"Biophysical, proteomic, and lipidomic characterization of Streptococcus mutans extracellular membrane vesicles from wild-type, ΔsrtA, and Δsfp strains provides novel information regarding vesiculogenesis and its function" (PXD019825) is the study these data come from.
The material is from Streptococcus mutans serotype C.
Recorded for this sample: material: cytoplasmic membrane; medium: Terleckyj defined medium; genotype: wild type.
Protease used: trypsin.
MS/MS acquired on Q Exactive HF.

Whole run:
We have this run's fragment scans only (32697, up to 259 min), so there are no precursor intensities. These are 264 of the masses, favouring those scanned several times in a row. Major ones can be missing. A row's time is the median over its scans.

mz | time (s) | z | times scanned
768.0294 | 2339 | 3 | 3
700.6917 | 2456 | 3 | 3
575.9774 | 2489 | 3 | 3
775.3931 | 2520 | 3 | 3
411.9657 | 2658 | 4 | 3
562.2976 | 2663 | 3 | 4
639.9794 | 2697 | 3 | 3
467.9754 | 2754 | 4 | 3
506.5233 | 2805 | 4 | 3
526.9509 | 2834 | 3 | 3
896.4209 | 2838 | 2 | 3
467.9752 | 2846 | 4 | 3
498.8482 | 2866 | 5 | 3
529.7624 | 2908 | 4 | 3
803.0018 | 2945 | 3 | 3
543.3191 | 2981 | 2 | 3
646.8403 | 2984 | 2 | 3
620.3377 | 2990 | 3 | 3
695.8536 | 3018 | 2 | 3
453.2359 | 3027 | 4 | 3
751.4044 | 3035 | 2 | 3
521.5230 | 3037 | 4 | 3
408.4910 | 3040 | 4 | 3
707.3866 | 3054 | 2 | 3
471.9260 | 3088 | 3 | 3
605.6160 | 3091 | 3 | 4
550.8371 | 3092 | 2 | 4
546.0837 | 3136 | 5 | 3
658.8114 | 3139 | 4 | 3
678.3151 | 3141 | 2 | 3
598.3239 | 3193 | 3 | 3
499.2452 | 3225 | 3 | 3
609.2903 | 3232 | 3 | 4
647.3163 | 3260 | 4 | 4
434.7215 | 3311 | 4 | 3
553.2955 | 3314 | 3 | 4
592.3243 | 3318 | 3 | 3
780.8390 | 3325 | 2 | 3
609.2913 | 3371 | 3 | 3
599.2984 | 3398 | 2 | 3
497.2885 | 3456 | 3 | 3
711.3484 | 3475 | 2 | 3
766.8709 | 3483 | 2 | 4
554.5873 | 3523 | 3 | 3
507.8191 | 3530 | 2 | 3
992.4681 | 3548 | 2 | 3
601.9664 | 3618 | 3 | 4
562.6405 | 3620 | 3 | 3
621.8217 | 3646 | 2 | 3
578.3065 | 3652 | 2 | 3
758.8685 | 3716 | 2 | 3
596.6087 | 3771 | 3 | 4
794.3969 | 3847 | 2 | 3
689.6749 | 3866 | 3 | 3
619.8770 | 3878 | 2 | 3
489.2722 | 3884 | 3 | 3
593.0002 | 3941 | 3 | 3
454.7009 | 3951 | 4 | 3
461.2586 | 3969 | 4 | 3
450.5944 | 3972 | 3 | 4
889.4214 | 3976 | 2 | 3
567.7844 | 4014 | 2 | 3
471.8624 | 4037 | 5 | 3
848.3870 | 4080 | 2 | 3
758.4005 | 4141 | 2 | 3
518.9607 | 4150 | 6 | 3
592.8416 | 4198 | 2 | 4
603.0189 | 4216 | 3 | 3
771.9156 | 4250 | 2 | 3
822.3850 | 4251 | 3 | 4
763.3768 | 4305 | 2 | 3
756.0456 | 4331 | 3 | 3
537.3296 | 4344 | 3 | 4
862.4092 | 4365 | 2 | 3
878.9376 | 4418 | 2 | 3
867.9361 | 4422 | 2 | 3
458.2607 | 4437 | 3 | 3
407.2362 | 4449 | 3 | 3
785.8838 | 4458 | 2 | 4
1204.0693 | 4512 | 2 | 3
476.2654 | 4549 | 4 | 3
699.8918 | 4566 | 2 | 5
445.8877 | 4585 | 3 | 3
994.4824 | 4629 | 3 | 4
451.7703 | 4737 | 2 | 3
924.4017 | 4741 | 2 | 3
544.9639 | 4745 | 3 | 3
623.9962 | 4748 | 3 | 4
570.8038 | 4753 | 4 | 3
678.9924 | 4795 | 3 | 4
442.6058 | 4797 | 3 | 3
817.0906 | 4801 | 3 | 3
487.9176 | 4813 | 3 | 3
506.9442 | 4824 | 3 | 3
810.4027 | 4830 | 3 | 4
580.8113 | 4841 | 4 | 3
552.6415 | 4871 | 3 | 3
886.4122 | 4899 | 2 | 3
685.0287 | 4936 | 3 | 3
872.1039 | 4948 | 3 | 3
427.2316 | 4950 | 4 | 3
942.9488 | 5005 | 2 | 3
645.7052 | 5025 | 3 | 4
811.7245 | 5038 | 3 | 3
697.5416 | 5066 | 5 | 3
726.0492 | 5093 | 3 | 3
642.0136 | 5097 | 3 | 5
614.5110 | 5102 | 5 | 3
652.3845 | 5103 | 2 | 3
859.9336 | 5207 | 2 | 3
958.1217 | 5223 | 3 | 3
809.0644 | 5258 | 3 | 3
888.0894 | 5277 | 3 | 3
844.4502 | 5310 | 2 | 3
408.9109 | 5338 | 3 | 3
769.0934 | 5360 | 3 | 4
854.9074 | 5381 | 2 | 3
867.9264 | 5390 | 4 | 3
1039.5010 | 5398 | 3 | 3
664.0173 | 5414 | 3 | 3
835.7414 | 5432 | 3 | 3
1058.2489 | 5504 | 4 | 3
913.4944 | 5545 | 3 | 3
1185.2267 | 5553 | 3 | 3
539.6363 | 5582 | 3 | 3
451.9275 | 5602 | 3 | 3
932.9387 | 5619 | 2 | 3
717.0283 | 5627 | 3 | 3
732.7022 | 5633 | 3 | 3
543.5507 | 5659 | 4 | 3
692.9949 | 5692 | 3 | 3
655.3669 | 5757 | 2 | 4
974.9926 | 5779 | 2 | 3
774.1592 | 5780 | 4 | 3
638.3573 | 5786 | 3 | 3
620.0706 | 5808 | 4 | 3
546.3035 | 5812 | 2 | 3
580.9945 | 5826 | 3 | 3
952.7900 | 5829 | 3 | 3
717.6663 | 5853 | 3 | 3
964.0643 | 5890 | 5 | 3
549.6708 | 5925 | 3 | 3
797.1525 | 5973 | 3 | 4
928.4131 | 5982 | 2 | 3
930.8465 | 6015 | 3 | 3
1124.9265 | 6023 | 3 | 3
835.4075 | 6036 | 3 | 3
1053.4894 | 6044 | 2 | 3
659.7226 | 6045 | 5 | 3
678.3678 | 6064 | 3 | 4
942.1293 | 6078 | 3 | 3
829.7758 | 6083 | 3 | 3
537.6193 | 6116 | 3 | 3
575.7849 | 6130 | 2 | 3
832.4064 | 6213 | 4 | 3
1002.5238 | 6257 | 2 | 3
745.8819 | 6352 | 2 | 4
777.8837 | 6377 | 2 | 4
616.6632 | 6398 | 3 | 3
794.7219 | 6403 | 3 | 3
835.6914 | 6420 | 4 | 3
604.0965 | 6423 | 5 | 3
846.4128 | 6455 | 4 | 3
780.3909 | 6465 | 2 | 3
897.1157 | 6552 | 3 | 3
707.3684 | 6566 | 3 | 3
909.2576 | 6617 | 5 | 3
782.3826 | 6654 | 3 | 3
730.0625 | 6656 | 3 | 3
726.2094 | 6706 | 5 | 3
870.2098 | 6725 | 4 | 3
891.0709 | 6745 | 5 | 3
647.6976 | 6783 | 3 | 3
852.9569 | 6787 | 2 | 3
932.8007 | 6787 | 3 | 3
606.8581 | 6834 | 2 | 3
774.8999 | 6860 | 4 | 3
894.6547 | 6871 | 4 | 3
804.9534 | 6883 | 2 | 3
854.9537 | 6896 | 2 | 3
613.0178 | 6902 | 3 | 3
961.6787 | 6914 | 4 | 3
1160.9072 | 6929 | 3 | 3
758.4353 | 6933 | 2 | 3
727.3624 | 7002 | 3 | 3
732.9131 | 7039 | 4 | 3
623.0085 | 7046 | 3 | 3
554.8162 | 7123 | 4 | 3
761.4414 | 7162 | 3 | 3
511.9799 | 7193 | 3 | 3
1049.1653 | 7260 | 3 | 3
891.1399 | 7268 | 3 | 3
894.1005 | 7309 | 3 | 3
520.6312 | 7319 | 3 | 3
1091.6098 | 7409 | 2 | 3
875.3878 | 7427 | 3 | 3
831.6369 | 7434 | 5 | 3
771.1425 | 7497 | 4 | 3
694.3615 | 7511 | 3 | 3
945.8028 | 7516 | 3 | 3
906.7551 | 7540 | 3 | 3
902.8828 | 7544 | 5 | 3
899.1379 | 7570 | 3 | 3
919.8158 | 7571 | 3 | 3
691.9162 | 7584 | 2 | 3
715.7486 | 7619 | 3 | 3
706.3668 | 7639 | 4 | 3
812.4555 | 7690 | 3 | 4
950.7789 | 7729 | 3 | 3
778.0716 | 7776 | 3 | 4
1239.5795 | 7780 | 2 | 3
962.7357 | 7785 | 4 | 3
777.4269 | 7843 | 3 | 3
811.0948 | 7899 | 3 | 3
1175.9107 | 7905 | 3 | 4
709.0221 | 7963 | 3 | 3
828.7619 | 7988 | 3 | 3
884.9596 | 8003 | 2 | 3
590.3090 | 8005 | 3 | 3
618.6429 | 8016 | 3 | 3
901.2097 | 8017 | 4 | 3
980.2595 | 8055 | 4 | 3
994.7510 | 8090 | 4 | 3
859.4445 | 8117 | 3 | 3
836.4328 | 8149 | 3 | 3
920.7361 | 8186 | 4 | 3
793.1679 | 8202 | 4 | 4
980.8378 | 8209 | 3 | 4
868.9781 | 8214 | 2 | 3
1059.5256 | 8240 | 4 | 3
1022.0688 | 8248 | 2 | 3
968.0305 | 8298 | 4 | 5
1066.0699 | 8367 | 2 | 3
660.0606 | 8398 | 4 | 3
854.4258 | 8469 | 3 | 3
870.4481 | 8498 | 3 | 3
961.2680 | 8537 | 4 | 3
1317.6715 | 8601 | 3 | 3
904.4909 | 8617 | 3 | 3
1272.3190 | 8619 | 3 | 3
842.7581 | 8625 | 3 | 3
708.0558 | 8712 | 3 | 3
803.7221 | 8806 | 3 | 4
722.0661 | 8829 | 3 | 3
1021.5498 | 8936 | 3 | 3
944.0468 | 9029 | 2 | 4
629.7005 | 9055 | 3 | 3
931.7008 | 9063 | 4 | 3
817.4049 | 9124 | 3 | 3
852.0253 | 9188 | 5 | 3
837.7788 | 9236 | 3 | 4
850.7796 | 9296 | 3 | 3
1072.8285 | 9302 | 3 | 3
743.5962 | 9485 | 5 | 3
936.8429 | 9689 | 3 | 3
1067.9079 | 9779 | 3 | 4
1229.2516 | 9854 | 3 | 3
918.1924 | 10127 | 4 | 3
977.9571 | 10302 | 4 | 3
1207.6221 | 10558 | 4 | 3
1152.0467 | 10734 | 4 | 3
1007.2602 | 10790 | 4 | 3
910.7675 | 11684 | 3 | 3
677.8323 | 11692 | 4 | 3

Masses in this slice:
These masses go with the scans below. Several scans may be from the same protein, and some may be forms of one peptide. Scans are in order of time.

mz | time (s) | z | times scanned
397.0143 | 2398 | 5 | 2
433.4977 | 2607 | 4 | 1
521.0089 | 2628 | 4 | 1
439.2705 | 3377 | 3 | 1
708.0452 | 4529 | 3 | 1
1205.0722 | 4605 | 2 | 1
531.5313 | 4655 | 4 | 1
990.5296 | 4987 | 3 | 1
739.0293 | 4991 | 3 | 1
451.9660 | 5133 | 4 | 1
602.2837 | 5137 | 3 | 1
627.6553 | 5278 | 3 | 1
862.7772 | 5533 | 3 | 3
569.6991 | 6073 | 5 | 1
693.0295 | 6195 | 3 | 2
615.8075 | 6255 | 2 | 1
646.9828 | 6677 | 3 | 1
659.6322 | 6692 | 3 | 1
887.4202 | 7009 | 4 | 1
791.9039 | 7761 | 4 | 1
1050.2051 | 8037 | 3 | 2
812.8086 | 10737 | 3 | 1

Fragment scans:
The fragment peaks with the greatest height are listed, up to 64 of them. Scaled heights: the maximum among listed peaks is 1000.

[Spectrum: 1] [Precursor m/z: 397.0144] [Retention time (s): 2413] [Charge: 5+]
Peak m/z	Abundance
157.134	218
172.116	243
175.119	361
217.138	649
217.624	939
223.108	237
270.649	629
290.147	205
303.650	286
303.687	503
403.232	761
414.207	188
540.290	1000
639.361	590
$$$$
Labelled peaks: 175.119 (y1), 217.138 (a2), 270.649 (y4^2), 290.147 (y2), 403.232 (y3), 540.290 (y4), 639.361 (y5)
Candidate: MIASYHRPTTALVHLDR
Est. probability: 0.90
Alternatives: n/a

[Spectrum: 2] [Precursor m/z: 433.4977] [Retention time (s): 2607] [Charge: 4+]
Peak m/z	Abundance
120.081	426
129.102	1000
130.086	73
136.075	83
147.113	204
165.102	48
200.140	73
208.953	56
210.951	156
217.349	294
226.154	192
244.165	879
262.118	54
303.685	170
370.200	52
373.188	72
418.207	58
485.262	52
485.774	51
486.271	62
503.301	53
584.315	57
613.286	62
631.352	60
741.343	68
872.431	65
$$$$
Labelled peaks: 120.081 (Imm-F), 129.102 (y1-H2O), 130.086 (y1-NH3), 147.113 (y1), 226.154 (y2-H2O), 244.165 (y2), 485.262 (y8-NH3^2), 486.271 (b4-NH3), 503.301 (b4)
Candidate: IKFNIEQVQHHIPK
Est. probability: 0.60
Alternatives: n/a

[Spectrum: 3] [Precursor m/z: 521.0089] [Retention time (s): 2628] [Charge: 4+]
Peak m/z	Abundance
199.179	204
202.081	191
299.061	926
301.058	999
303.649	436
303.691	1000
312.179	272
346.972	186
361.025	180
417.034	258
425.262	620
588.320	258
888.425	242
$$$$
Labelled peaks: 202.081 (b2), 312.179 (y2), 425.262 (y3), 588.320 (y4), 888.425 (y7)
Candidate: SNNTIAHEVVQGNEYLHR
Est. probability: 0.90
Alternatives: n/a

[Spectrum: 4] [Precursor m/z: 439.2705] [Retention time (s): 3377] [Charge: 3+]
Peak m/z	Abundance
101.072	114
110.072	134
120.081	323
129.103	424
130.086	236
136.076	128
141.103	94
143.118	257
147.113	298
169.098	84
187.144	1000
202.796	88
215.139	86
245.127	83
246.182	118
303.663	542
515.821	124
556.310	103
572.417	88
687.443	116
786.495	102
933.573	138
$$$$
Labelled peaks: 120.081 (Imm-F), 129.103 (y1-H2O), 130.086 (y1-NH3), 141.103 (internal-AP-CO), 147.113 (y1), 169.098 (internal-AP), 187.144 (a2), 215.139 (b2), 245.127 (internal-PF), 246.182 (y2), 515.821 (y9^2), 572.417 (y5), 687.443 (y6), 786.495 (y7), 933.573 (y8)
Candidate: TIAPFVDKVVVK
Est. probability: 0.99
Alternatives: n/a

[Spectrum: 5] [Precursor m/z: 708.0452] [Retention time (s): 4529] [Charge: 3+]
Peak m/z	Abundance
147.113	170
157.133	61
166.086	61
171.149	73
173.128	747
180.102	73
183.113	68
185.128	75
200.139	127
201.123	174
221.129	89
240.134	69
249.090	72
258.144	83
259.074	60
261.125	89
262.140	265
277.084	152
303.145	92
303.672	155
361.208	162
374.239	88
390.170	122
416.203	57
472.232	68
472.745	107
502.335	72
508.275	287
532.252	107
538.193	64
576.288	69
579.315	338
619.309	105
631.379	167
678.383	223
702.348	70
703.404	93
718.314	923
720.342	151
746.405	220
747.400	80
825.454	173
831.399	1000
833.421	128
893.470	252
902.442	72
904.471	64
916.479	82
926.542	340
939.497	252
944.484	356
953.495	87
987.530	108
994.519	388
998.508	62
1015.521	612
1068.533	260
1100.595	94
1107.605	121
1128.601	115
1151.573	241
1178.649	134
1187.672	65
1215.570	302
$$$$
Labelled peaks: 147.113 (y1), 157.133 (internal-LA-CO), 185.128 (internal-LA), 258.144 (y2-NH3), 303.145 (b2-NH3), 374.239 (y3), 416.203 (b7^2), 472.745 (b8^2), 502.335 (y4), 532.252 (b4), 631.379 (y5), 718.314 (b6), 746.405 (y6), 831.399 (b7), 893.470 (y7), 944.484 (b8), 987.530 (a9), 994.519 (y8), 1015.521 (b9), 1107.605 (y9), 1128.601 (b10), 1178.649 (y10)
Candidate: YRPDADILALTFDEKVQK
Est. probability: 0.99
Alternatives: n/a
Likely also present: TVM[Oxidation]ENFVAFVDK, 2+, precursor 708.35. Ions: 201.123 (b2), 262.140 (y2), 361.208 (y3), 508.275 (y4), 579.315 (y5), 678.383 (y6), 825.454 (y7), 939.497 (y8), 1068.533 (y9), 1215.570 (y10)

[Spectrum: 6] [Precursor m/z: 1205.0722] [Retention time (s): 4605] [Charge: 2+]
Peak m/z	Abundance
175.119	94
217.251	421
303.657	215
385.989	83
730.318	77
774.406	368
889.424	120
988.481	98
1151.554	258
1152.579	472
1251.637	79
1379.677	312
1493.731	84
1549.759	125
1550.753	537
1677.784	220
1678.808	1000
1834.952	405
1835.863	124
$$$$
Labelled peaks: nothing assigned
Candidate: none found

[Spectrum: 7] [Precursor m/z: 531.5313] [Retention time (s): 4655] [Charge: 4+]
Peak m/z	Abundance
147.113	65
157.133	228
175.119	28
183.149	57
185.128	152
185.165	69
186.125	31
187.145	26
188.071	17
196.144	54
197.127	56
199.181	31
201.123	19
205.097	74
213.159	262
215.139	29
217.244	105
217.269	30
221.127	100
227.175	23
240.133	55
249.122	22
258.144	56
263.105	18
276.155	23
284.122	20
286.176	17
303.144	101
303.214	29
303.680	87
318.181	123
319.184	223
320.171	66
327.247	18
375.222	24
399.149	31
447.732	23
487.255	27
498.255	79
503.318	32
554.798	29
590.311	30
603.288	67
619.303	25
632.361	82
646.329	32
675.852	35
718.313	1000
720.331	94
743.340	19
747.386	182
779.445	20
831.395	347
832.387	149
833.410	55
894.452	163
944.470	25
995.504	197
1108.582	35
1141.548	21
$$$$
Against scan 5, the neutral mass is about 0.98 Da heavier. Recurring here: scan 5's b6, b7, b8 and y1. Moved by the same mass: that scan's y3 to 375.222, y4 to 503.318, y5 to 632.361, y6 to 747.386, y7 to 894.452.
Labelled peaks: 147.113 (y1), 157.133 (internal-LA-CO), 185.128 (internal-LA), 187.145 (internal-LT-CO), 197.127 (internal-LT-H2O), 199.181 (internal-IL-CO), 215.139 (internal-LT), 221.127 (internal-TF-CO), 227.175 (internal-IL), 249.122 (internal-TF), 258.144 (y2-H2O), 263.105 (internal-FD), 276.155 (y2), 284.122 (internal-PDA), 286.176 (internal-ALT), 303.144 (b2-NH3), 320.171 (b2), 375.222 (y3), 399.149 (internal-PDAD), 447.732 (y7^2), 498.255 (y8^2), 503.318 (y4), 554.798 (y9^2), 590.311 (y10^2), 603.288 (b5), 632.361 (y5), 718.313 (b6), 747.386 (y6), 831.395 (b7), 894.452 (y7), 944.470 (b8), 995.504 (y8), 1108.582 (y9)
Candidate: YRPDADILALTFDEKVQ[Deamidated]K
Est. probability: 0.99
Alternatives: n/a

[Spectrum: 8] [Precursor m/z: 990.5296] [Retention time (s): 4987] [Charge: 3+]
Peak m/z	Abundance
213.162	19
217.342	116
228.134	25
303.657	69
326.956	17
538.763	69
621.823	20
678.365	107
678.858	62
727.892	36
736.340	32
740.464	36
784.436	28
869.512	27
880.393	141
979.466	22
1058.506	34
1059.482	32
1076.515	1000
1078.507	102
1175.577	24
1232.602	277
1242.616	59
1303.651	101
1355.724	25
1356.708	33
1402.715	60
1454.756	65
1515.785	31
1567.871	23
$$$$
Labelled peaks: 213.162 (internal-LV), 228.134 (internal-NI), 538.763 (y11^2), 621.823 (b13^2), 678.365 (b14^2), 727.892 (b15^2), 736.340 (y7), 740.464 (b8), 784.436 (b16^2), 869.512 (b9), 880.393 (y9), 979.466 (y10), 1058.506 (y11-H2O), 1059.482 (y11-NH3), 1076.515 (y11), 1175.577 (y12), 1232.602 (y13), 1242.616 (b13), 1303.651 (y14), 1355.724 (b14), 1402.715 (y15), 1454.756 (b15), 1515.785 (y16), 1567.871 (b16)
Candidate: AALKSGLVESGDNIVIVAGVPVGSGGTNTMR
Est. probability: 0.90
Alternatives: n/a

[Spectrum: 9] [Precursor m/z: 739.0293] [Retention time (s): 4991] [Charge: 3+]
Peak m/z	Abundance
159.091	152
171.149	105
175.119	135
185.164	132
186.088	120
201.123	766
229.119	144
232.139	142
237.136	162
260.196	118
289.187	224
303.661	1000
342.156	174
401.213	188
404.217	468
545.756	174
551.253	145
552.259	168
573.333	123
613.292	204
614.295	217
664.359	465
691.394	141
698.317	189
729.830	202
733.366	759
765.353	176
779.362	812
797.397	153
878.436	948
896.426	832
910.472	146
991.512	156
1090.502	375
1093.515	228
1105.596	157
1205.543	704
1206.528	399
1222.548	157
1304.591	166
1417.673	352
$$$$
Labelled peaks: 175.119 (y1), 186.088 (internal-QG), 201.123 (a2), 229.119 (b2), 232.139 (y2), 237.136 (internal-HV), 342.156 (internal-GFH), 545.756 (y9^2), 573.333 (y5), 698.317 (b6), 733.366 (y6), 797.397 (b7), 878.436 (y7-H2O), 896.426 (y7), 910.472 (b8), 1090.502 (y9), 1205.543 (y10), 1304.591 (y11), 1417.673 (y12)
Candidate: DLQGFHVLVN[Deamidated]GHYC[Carbamidomethyl]EIVGR as its M+1 isotope
Est. probability: 0.90
Alternatives: n/a

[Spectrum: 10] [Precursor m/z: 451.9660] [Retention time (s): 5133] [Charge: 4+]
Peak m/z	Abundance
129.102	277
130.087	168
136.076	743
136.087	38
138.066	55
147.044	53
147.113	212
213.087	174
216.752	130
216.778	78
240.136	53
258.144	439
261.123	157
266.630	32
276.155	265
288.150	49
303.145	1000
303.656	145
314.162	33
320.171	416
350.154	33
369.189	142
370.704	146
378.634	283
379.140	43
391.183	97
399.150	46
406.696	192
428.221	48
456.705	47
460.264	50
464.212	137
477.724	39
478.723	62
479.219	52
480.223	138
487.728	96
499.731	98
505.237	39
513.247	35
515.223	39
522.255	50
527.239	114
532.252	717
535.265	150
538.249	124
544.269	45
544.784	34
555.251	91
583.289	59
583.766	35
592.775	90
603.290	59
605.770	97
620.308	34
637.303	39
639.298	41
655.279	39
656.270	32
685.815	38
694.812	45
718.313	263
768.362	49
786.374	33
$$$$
Labelled peaks: nothing assigned
Candidate: unidentified

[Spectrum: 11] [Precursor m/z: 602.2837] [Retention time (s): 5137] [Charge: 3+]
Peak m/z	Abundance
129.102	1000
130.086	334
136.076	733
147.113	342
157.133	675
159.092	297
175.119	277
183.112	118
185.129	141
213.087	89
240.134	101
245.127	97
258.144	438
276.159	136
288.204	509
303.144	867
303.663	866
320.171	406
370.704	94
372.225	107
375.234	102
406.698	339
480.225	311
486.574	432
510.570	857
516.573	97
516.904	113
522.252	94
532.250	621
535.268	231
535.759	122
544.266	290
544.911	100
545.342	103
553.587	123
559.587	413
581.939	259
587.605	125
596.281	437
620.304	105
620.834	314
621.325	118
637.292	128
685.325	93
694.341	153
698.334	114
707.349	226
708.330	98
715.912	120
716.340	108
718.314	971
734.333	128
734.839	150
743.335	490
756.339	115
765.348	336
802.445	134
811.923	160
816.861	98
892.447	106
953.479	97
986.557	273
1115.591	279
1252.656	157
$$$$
Labelled peaks: 129.102 (y1-H2O), 130.086 (y1-NH3), 136.076 (Imm-Y), 147.113 (y1), 157.133 (internal-LA-CO), 185.129 (internal-LA), 213.087 (internal-PD), 258.144 (y2-H2O), 276.159 (y2), 303.144 (b2-NH3), 320.171 (b2), 532.250 (b4), 535.268 (y9-H2O^2), 535.759 (y9-NH3^2), 544.266 (y9^2), 596.281 (precursor-H2O^3), 637.292 (y11^2), 718.314 (b6), 734.333 (y13-H2O^2), 734.839 (y13-NH3^2), 743.335 (y13^2), 756.339 (b13-H2O^2), 765.348 (b13^2)
Candidate: YRPDADILALTFDEK with a calcium ion in place of two protons (+37.947 Da); the site is not settled
Est. probability: 0.40
Alternatives: n/a

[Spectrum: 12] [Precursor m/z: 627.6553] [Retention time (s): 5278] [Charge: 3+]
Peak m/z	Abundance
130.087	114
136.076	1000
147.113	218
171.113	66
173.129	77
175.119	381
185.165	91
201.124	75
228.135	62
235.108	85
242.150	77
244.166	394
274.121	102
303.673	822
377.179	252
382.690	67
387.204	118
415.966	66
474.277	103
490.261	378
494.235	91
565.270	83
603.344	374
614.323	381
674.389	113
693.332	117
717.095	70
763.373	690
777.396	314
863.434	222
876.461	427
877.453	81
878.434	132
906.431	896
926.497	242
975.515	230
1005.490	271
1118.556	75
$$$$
Labelled peaks: 136.076 (Imm-Y), 173.129 (internal-IS-CO), 175.119 (y1), 201.124 (internal-IS), 228.135 (internal-IN), 274.121 (internal-LC[Carbamidomethyl]), 377.179 (y3), 387.204 (b3), 490.261 (y4), 603.344 (y5), 614.323 (b5), 763.373 (y6), 777.396 (b6), 876.461 (y7), 878.434 (a7), 906.431 (b7), 975.515 (y8), 1005.490 (b8)
Candidate: RETINYEVLC[Carbamidomethyl]LISDR
Est. probability: 0.99
Alternatives: n/a
Likely also present: NHELAQAVIQMGSSSDYTVVMPK, 4+, precursor 627.06. Ions: 147.113 (y1), 244.166 (y2), 474.277 (y4), 494.235 (b4), 565.270 (b5), 674.389 (y6), 693.332 (b6), 863.434 (b8)

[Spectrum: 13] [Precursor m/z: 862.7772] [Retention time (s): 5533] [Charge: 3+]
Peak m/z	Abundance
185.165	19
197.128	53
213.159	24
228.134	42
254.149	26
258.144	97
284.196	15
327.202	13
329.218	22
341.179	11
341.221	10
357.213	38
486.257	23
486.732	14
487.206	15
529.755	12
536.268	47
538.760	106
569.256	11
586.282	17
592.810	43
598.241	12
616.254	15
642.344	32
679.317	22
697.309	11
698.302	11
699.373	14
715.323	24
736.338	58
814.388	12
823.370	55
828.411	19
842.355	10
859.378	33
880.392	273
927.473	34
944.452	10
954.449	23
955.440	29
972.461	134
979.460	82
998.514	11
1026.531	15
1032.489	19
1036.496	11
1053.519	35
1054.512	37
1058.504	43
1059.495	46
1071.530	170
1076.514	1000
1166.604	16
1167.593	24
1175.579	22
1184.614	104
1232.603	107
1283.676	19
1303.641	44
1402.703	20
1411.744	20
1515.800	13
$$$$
Compared with scan 8, the neutral mass is about 383.26 Da lighter. The peaks in common include that scan's y10, y11, y11^2, y12, y13, y14, y15 and y16. Moved by the same mass: that scan's b8 to 357.213 (b4 here), b9 to 486.257 (b5 here), b13 to 859.378 (b9 here), b14 to 972.461 (b10 here), b16 to 1184.614 (b12 here).
Labelled peaks: 185.165 (internal-LV-CO), 197.128 (internal-VP), 213.159 (internal-LV), 228.134 (internal-NI), 254.149 (internal-GVP), 258.144 (b3), 284.196 (internal-IVA), 327.202 (internal-NIV), 329.218 (a4), 341.179 (internal-PVGS), 357.213 (b4), 486.257 (b5), 529.755 (y11-H2O^2), 538.760 (y11^2), 679.317 (y6), 736.338 (y7), 823.370 (y8), 842.355 (b9-NH3), 859.378 (b9), 880.392 (y9), 954.449 (b10-H2O), 955.440 (b10-NH3), 972.461 (b10), 979.460 (y10), 998.514 (y21-H2O^2), 1053.519 (b11-H2O), 1054.512 (b11-NH3), 1058.504 (y11-H2O), 1059.495 (y11-NH3), 1071.530 (b11), 1076.514 (y11), 1166.604 (b12-H2O), 1167.593 (b12-NH3), 1175.579 (y12), 1184.614 (b12), 1232.603 (y13), 1283.676 (b13), 1303.641 (y14), 1402.703 (y15), 1411.744 (b15), 1515.800 (y16)
Candidate: SGLVESGDNIVIVAGVPVGSGGTNTMR
Est. probability: 0.99
Alternatives: n/a

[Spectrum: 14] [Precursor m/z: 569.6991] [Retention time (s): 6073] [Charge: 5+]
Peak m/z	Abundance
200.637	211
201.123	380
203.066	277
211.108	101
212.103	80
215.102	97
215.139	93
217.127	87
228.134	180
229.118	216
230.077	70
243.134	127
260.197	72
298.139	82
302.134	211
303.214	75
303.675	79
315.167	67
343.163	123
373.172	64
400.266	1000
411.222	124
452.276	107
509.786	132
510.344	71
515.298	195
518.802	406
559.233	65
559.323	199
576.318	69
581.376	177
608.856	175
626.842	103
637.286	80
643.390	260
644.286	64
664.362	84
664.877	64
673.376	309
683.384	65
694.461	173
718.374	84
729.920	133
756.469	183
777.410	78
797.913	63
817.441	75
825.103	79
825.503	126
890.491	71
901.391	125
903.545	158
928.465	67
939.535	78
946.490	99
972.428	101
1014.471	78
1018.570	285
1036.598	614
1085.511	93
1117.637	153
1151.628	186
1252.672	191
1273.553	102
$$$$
Labelled peaks: nothing assigned
Candidate: unidentified
Several fragments fit a peptide of similar m/z: INDLTDPNMLAHLLK, 3+, precursor 569.97. Ions: 228.134 (b2), 260.197 (y2), 343.163 (b3), 581.376 (y5), 694.461 (y6), 825.503 (y7), 1036.598 (y9), 1151.628 (y10), 1252.672 (y11)

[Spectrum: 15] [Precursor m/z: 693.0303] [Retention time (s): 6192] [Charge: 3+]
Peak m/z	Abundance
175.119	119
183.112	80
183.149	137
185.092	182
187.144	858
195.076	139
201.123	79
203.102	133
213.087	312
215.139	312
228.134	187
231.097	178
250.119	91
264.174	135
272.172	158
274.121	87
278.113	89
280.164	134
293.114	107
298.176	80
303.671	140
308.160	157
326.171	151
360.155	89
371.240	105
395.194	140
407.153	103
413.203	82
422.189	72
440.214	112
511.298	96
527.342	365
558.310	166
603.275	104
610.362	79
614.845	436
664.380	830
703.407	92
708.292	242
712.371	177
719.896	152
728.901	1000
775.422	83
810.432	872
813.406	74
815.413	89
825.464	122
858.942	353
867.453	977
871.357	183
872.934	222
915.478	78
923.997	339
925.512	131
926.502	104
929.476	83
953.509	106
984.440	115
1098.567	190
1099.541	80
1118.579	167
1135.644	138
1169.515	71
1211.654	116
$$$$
Labelled peaks: 175.119 (y1), 183.112 (internal-IS-H2O), 187.144 (internal-TI-CO), 201.123 (internal-IS), 203.102 (a2), 213.087 (b2-H2O), 215.139 (internal-TI), 228.134 (internal-IN), 231.097 (b2), 250.119 (internal-NY-CO), 264.174 (y4^2), 272.172 (y2), 274.121 (internal-LC[Carbamidomethyl]), 278.113 (internal-NY), 293.114 (internal-YE), 326.171 (b3-H2O), 371.240 (y3), 407.153 (internal-NYE), 440.214 (b4-H2O), 527.342 (y4), 603.275 (b5-H2O), 614.845 (y10^2), 664.380 (y11^2), 712.371 (y6-NH3), 719.896 (y12-H2O^2), 728.901 (y12^2), 810.432 (y13^2), 825.464 (y7-NH3), 858.942 (y14-NH3^2), 867.453 (y14^2), 915.478 (y15-NH3^2), 923.997 (y15^2), 1098.567 (y9-NH3), 1211.654 (y10-NH3)
Candidate: ETINYEVLC[Carbamidomethyl]LISDRVPR
Est. probability: 0.99
Alternatives: n/a

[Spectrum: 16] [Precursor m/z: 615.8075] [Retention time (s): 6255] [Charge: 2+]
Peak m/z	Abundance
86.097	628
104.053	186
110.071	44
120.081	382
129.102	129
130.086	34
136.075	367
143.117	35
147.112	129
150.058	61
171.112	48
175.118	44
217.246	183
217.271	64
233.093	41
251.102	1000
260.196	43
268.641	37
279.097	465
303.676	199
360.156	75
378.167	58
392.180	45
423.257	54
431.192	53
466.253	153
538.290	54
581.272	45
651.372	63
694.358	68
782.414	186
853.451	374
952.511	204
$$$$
Labelled peaks: 86.097 (Imm-L/I), 104.053 (Imm-M), 129.102 (y1-H2O), 130.086 (y1-NH3), 136.075 (Imm-Y), 143.117 (internal-VA-CO), 147.112 (y1), 171.112 (internal-VA), 251.102 (a2), 260.196 (y2), 279.097 (b2), 360.156 (b3-H2O), 378.167 (b3), 392.180 (internal-LDY), 423.257 (y3), 431.192 (b4-H2O), 538.290 (y4), 651.372 (y5), 782.414 (y6), 853.451 (y7), 952.511 (y8)
Candidate: DYVAMLDYLK
Est. probability: 0.99
Alternatives: n/a

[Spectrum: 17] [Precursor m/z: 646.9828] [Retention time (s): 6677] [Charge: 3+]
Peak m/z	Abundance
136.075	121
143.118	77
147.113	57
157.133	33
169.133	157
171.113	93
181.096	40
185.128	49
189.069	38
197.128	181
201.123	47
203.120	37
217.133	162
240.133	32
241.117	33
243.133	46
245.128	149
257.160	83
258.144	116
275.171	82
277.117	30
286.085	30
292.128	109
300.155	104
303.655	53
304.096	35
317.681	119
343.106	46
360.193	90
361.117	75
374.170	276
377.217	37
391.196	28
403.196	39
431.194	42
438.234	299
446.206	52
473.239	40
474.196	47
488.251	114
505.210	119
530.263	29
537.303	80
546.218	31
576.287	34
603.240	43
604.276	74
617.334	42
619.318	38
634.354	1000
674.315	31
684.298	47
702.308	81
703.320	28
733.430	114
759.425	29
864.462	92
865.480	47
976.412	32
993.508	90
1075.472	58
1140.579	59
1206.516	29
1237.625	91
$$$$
Labelled peaks: 136.075 (Imm-Y), 143.118 (internal-GI-CO), 147.113 (y1), 169.133 (internal-VP-CO), 171.113 (internal-GI), 189.069 (internal-MG), 197.128 (internal-VP), 217.133 (internal-PF-CO), 243.133 (internal-IE), 245.128 (internal-PF), 257.160 (y2-H2O), 258.144 (y2-NH3), 275.171 (y2), 277.117 (internal-FE), 286.085 (b3-H2O), 292.128 (internal-YQ), 300.155 (internal-GIE), 304.096 (b3), 317.681 (y5^2), 343.106 (b4-H2O), 360.193 (internal-PVY), 361.117 (b4), 374.170 (internal-PFE), 391.196 (internal-VYQ), 431.194 (internal-MGIE), 438.234 (y3), 446.206 (a5), 473.239 (internal-EVPF), 474.196 (b5), 488.251 (y8-H2O^2), 505.210 (internal-PFEM), 537.303 (y4), 603.240 (b6), 604.276 (internal-PFEMV), 617.334 (y5-NH3), 619.318 (y10^2), 634.354 (y5), 674.315 (a7), 684.298 (b7-H2O), 702.308 (b7), 733.430 (y6), 864.462 (y7), 993.508 (y8), 1075.472 (b10), 1140.579 (y9), 1206.516 (b11), 1237.625 (y10)
Candidate: GDMGIEVPFEMVPVYQK
Est. probability: 0.99
Alternatives: n/a

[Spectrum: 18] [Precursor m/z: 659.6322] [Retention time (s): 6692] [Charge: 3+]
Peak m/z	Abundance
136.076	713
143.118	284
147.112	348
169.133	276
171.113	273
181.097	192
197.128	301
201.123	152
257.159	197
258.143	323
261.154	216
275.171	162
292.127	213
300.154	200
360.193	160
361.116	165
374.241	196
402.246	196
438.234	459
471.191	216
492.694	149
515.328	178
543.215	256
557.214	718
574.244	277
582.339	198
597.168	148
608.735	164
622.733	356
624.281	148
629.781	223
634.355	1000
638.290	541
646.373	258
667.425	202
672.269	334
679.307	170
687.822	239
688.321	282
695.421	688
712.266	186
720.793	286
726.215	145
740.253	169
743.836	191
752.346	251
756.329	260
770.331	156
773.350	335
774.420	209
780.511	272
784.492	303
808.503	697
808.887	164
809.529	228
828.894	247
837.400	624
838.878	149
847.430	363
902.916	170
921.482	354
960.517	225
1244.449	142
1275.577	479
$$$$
Labelled peaks: nothing assigned
Candidate: no peptide assigned

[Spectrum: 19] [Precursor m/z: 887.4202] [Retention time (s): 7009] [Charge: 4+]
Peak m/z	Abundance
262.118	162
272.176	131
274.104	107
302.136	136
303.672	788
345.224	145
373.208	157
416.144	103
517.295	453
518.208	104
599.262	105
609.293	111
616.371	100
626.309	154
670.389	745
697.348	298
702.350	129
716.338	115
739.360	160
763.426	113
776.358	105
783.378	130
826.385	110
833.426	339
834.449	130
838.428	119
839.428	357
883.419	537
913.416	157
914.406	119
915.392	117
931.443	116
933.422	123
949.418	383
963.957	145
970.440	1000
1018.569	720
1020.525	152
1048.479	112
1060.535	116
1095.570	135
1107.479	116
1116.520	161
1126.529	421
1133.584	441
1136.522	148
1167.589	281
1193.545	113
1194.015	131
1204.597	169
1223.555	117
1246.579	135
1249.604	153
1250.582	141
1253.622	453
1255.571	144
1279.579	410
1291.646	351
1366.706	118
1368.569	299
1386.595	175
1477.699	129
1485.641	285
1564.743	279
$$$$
Labelled peaks: 345.224 (y3), 518.208 (b5), 599.262 (b6-H2O), 670.389 (y6), 702.350 (y13-NH3^2), 739.360 (y14^2), 839.428 (y16^2), 949.418 (b9), 1018.569 (y9), 1048.479 (b10), 1126.529 (y22-H2O^2), 1133.584 (y10), 1249.604 (y24^2), 1291.646 (y12), 1477.699 (y14), 1564.743 (y15)
Candidate: SEVSDVFNAVIDGTDATM[Oxidation]LSGESAN[Deamidated]GKYPVEAVR as its M+1 isotope
Est. probability: 0.90
Alternatives: n/a

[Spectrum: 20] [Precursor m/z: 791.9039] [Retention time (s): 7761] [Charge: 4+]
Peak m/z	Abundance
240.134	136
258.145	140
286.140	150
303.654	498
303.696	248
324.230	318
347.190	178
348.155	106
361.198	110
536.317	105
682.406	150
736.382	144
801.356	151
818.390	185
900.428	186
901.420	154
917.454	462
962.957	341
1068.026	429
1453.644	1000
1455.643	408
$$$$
Labelled peaks: 258.145 (y2-H2O), 347.190 (y3), 348.155 (b3), 682.406 (internal-PILTEK), 736.382 (y6), 801.356 (b7-NH3), 818.390 (b7), 900.428 (b8-NH3), 917.454 (b8), 962.957 (y17^2), 1068.026 (y19^2), 1453.644 (y13)
Candidate: SLM[Oxidation]INWGVIPILTEKPASTDDMFEIAEK
Est. probability: 0.90
Alternatives: n/a

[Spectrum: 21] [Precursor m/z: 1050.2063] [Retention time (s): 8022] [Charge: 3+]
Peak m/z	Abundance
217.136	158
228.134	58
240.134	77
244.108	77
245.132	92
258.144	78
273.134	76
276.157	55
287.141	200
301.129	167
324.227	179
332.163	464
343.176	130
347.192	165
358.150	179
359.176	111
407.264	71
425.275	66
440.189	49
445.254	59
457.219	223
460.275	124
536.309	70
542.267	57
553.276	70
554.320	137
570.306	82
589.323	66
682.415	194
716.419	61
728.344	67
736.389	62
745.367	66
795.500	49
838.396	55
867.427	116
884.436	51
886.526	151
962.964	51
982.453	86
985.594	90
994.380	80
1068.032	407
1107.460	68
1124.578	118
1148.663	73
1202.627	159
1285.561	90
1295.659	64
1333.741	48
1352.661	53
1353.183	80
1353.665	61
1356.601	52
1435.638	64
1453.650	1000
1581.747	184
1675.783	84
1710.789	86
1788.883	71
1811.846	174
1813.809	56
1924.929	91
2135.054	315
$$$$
Relative to scan 20, this peptide measures about 15.99 Da lighter. Shared peaks include that scan's y3, y6, y13, y17^2 and y19^2. Moved by the same mass: scan 20's b3 to 332.163.
Labelled peaks: 217.136 (internal-LM-CO), 228.134 (internal-IN), 244.108 (internal-WG), 245.132 (internal-LM), 258.144 (y2-H2O), 273.134 (internal-NW-CO), 276.157 (y2), 301.129 (internal-NW), 324.227 (internal-IPI), 332.163 (b3), 343.176 (internal-WGV), 347.192 (y3), 358.150 (internal-NWG), 359.176 (internal-MIN), 425.275 (internal-PILT), 445.254 (b4), 457.219 (internal-NWGV), 460.275 (y4), 542.267 (b5-NH3), 554.320 (internal-PILTE), 589.323 (y5), 682.415 (internal-PILTEK), 728.344 (b6-NH3), 736.389 (y6), 745.367 (b6), 867.427 (y7), 884.436 (b8-NH3), 962.964 (y17^2), 982.453 (y8), 1068.032 (y19^2), 1124.578 (y20^2), 1202.627 (y22^2), 1285.561 (y11), 1295.659 (y23^2), 1356.601 (y12), 1435.638 (y13-H2O), 1453.650 (y13), 1581.747 (y14), 1710.789 (y15), 1811.846 (y16), 1924.929 (y17), 2135.054 (y19)
Candidate: SLMINWGVIPILTEKPASTDDMFEIAEK
Est. probability: 0.99
Alternatives: n/a

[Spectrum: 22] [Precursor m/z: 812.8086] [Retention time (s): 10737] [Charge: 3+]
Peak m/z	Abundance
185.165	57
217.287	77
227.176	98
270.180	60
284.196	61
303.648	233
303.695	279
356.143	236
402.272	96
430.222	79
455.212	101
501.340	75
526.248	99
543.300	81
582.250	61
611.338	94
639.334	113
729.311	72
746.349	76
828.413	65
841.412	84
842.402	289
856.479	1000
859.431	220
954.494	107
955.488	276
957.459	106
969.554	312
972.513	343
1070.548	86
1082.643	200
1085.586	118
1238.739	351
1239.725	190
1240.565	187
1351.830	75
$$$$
Labelled peaks: 227.176 (internal-IL), 270.180 (internal-LGV), 284.196 (internal-ILG), 356.143 (internal-PEE), 402.272 (y4), 455.212 (internal-PEEV), 501.340 (y5), 526.248 (internal-PEEVA), 582.250 (b6-NH3), 639.334 (internal-PEEVAL), 729.311 (b7-NH3), 746.349 (b7), 841.412 (b8-H2O), 842.402 (b8-NH3), 856.479 (y8), 859.431 (b8), 954.494 (b9-H2O), 955.488 (b9-NH3), 969.554 (y9), 972.513 (b9), 1082.643 (y10), 1085.586 (b10), 1238.739 (y12), 1351.830 (y13)
Candidate: QAGLNDFILILGVLLPEEVALAK
Est. probability: 0.90
Alternatives: n/a

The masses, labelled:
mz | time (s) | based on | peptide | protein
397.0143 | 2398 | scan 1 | MIASYHRPTTALVHLDR | alr
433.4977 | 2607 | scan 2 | IKFNIEQVQHHIPK (uncertain) | alr, if the peptide is right
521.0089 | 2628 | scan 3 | SNNTIAHEVVQGNEYLHR | mtlR
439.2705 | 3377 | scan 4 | TIAPFVDKVVVK | mtlR
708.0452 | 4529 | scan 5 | YRPDADILALTFDEKVQK | pykF
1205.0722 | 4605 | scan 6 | unlabelled | -
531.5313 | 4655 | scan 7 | YRPDADILALTFDEKVQ[Deamidated]K | pykF
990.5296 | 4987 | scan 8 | AALKSGLVESGDNIVIVAGVPVGSGGTNTMR | pykF
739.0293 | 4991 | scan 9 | DLQGFHVLVN[Deamidated]GHYC[Carbamidomethyl]EIVGR as its M+1 isotope | alr
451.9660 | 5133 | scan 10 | unlabelled | -
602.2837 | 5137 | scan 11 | YRPDADILALTFDEK and a calcium ion in place of two protons (+37.947 Da), position not fixed by the fragments (only a guess) | pykF, if the peptide is right
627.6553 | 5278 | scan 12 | RETINYEVLC[Carbamidomethyl]LISDR | alr
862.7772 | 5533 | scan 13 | SGLVESGDNIVIVAGVPVGSGGTNTMR | pykF
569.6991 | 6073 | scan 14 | unlabelled | -
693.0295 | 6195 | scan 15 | ETINYEVLC[Carbamidomethyl]LISDRVPR | alr
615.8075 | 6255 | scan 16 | DYVAMLDYLK | mvaD
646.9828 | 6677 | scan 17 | GDMGIEVPFEMVPVYQK | pykF
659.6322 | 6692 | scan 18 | unlabelled | -
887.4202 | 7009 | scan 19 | SEVSDVFNAVIDGTDATM[Oxidation]LSGESAN[Deamidated]GKYPVEAVR as its M+1 isotope | pykF
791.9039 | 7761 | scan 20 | SLM[Oxidation]INWGVIPILTEKPASTDDMFEIAEK | pykF
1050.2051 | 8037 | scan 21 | SLMINWGVIPILTEKPASTDDMFEIAEK | pykF
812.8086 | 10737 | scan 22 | QAGLNDFILILGVLLPEEVALAK | alr

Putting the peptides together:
- Scans 1, 9, 12, 15 and 22: 5 peptides of Alanine racemase (alr, Q8DSF4). These scans cover residues 1-17, 75-97, 289-307 and 347-364 of its 371 residues. Scan 2 may belong here too.
- Scans 3 and 4: 2 peptides of Putative transcriptional regulator MtlR (mtlR, Q02425). These scans cover residues 328-345 and 407-418 of its 650 residues.
- Scans 5, 7, 8, 13, 17, 19, 20 and 21: 6 peptides of Pyruvate kinase (pykF, Q8DTX7). These scans cover residues 273-289, 321-354 and 419-495 of its 500 residues. Scan 11 may belong here too.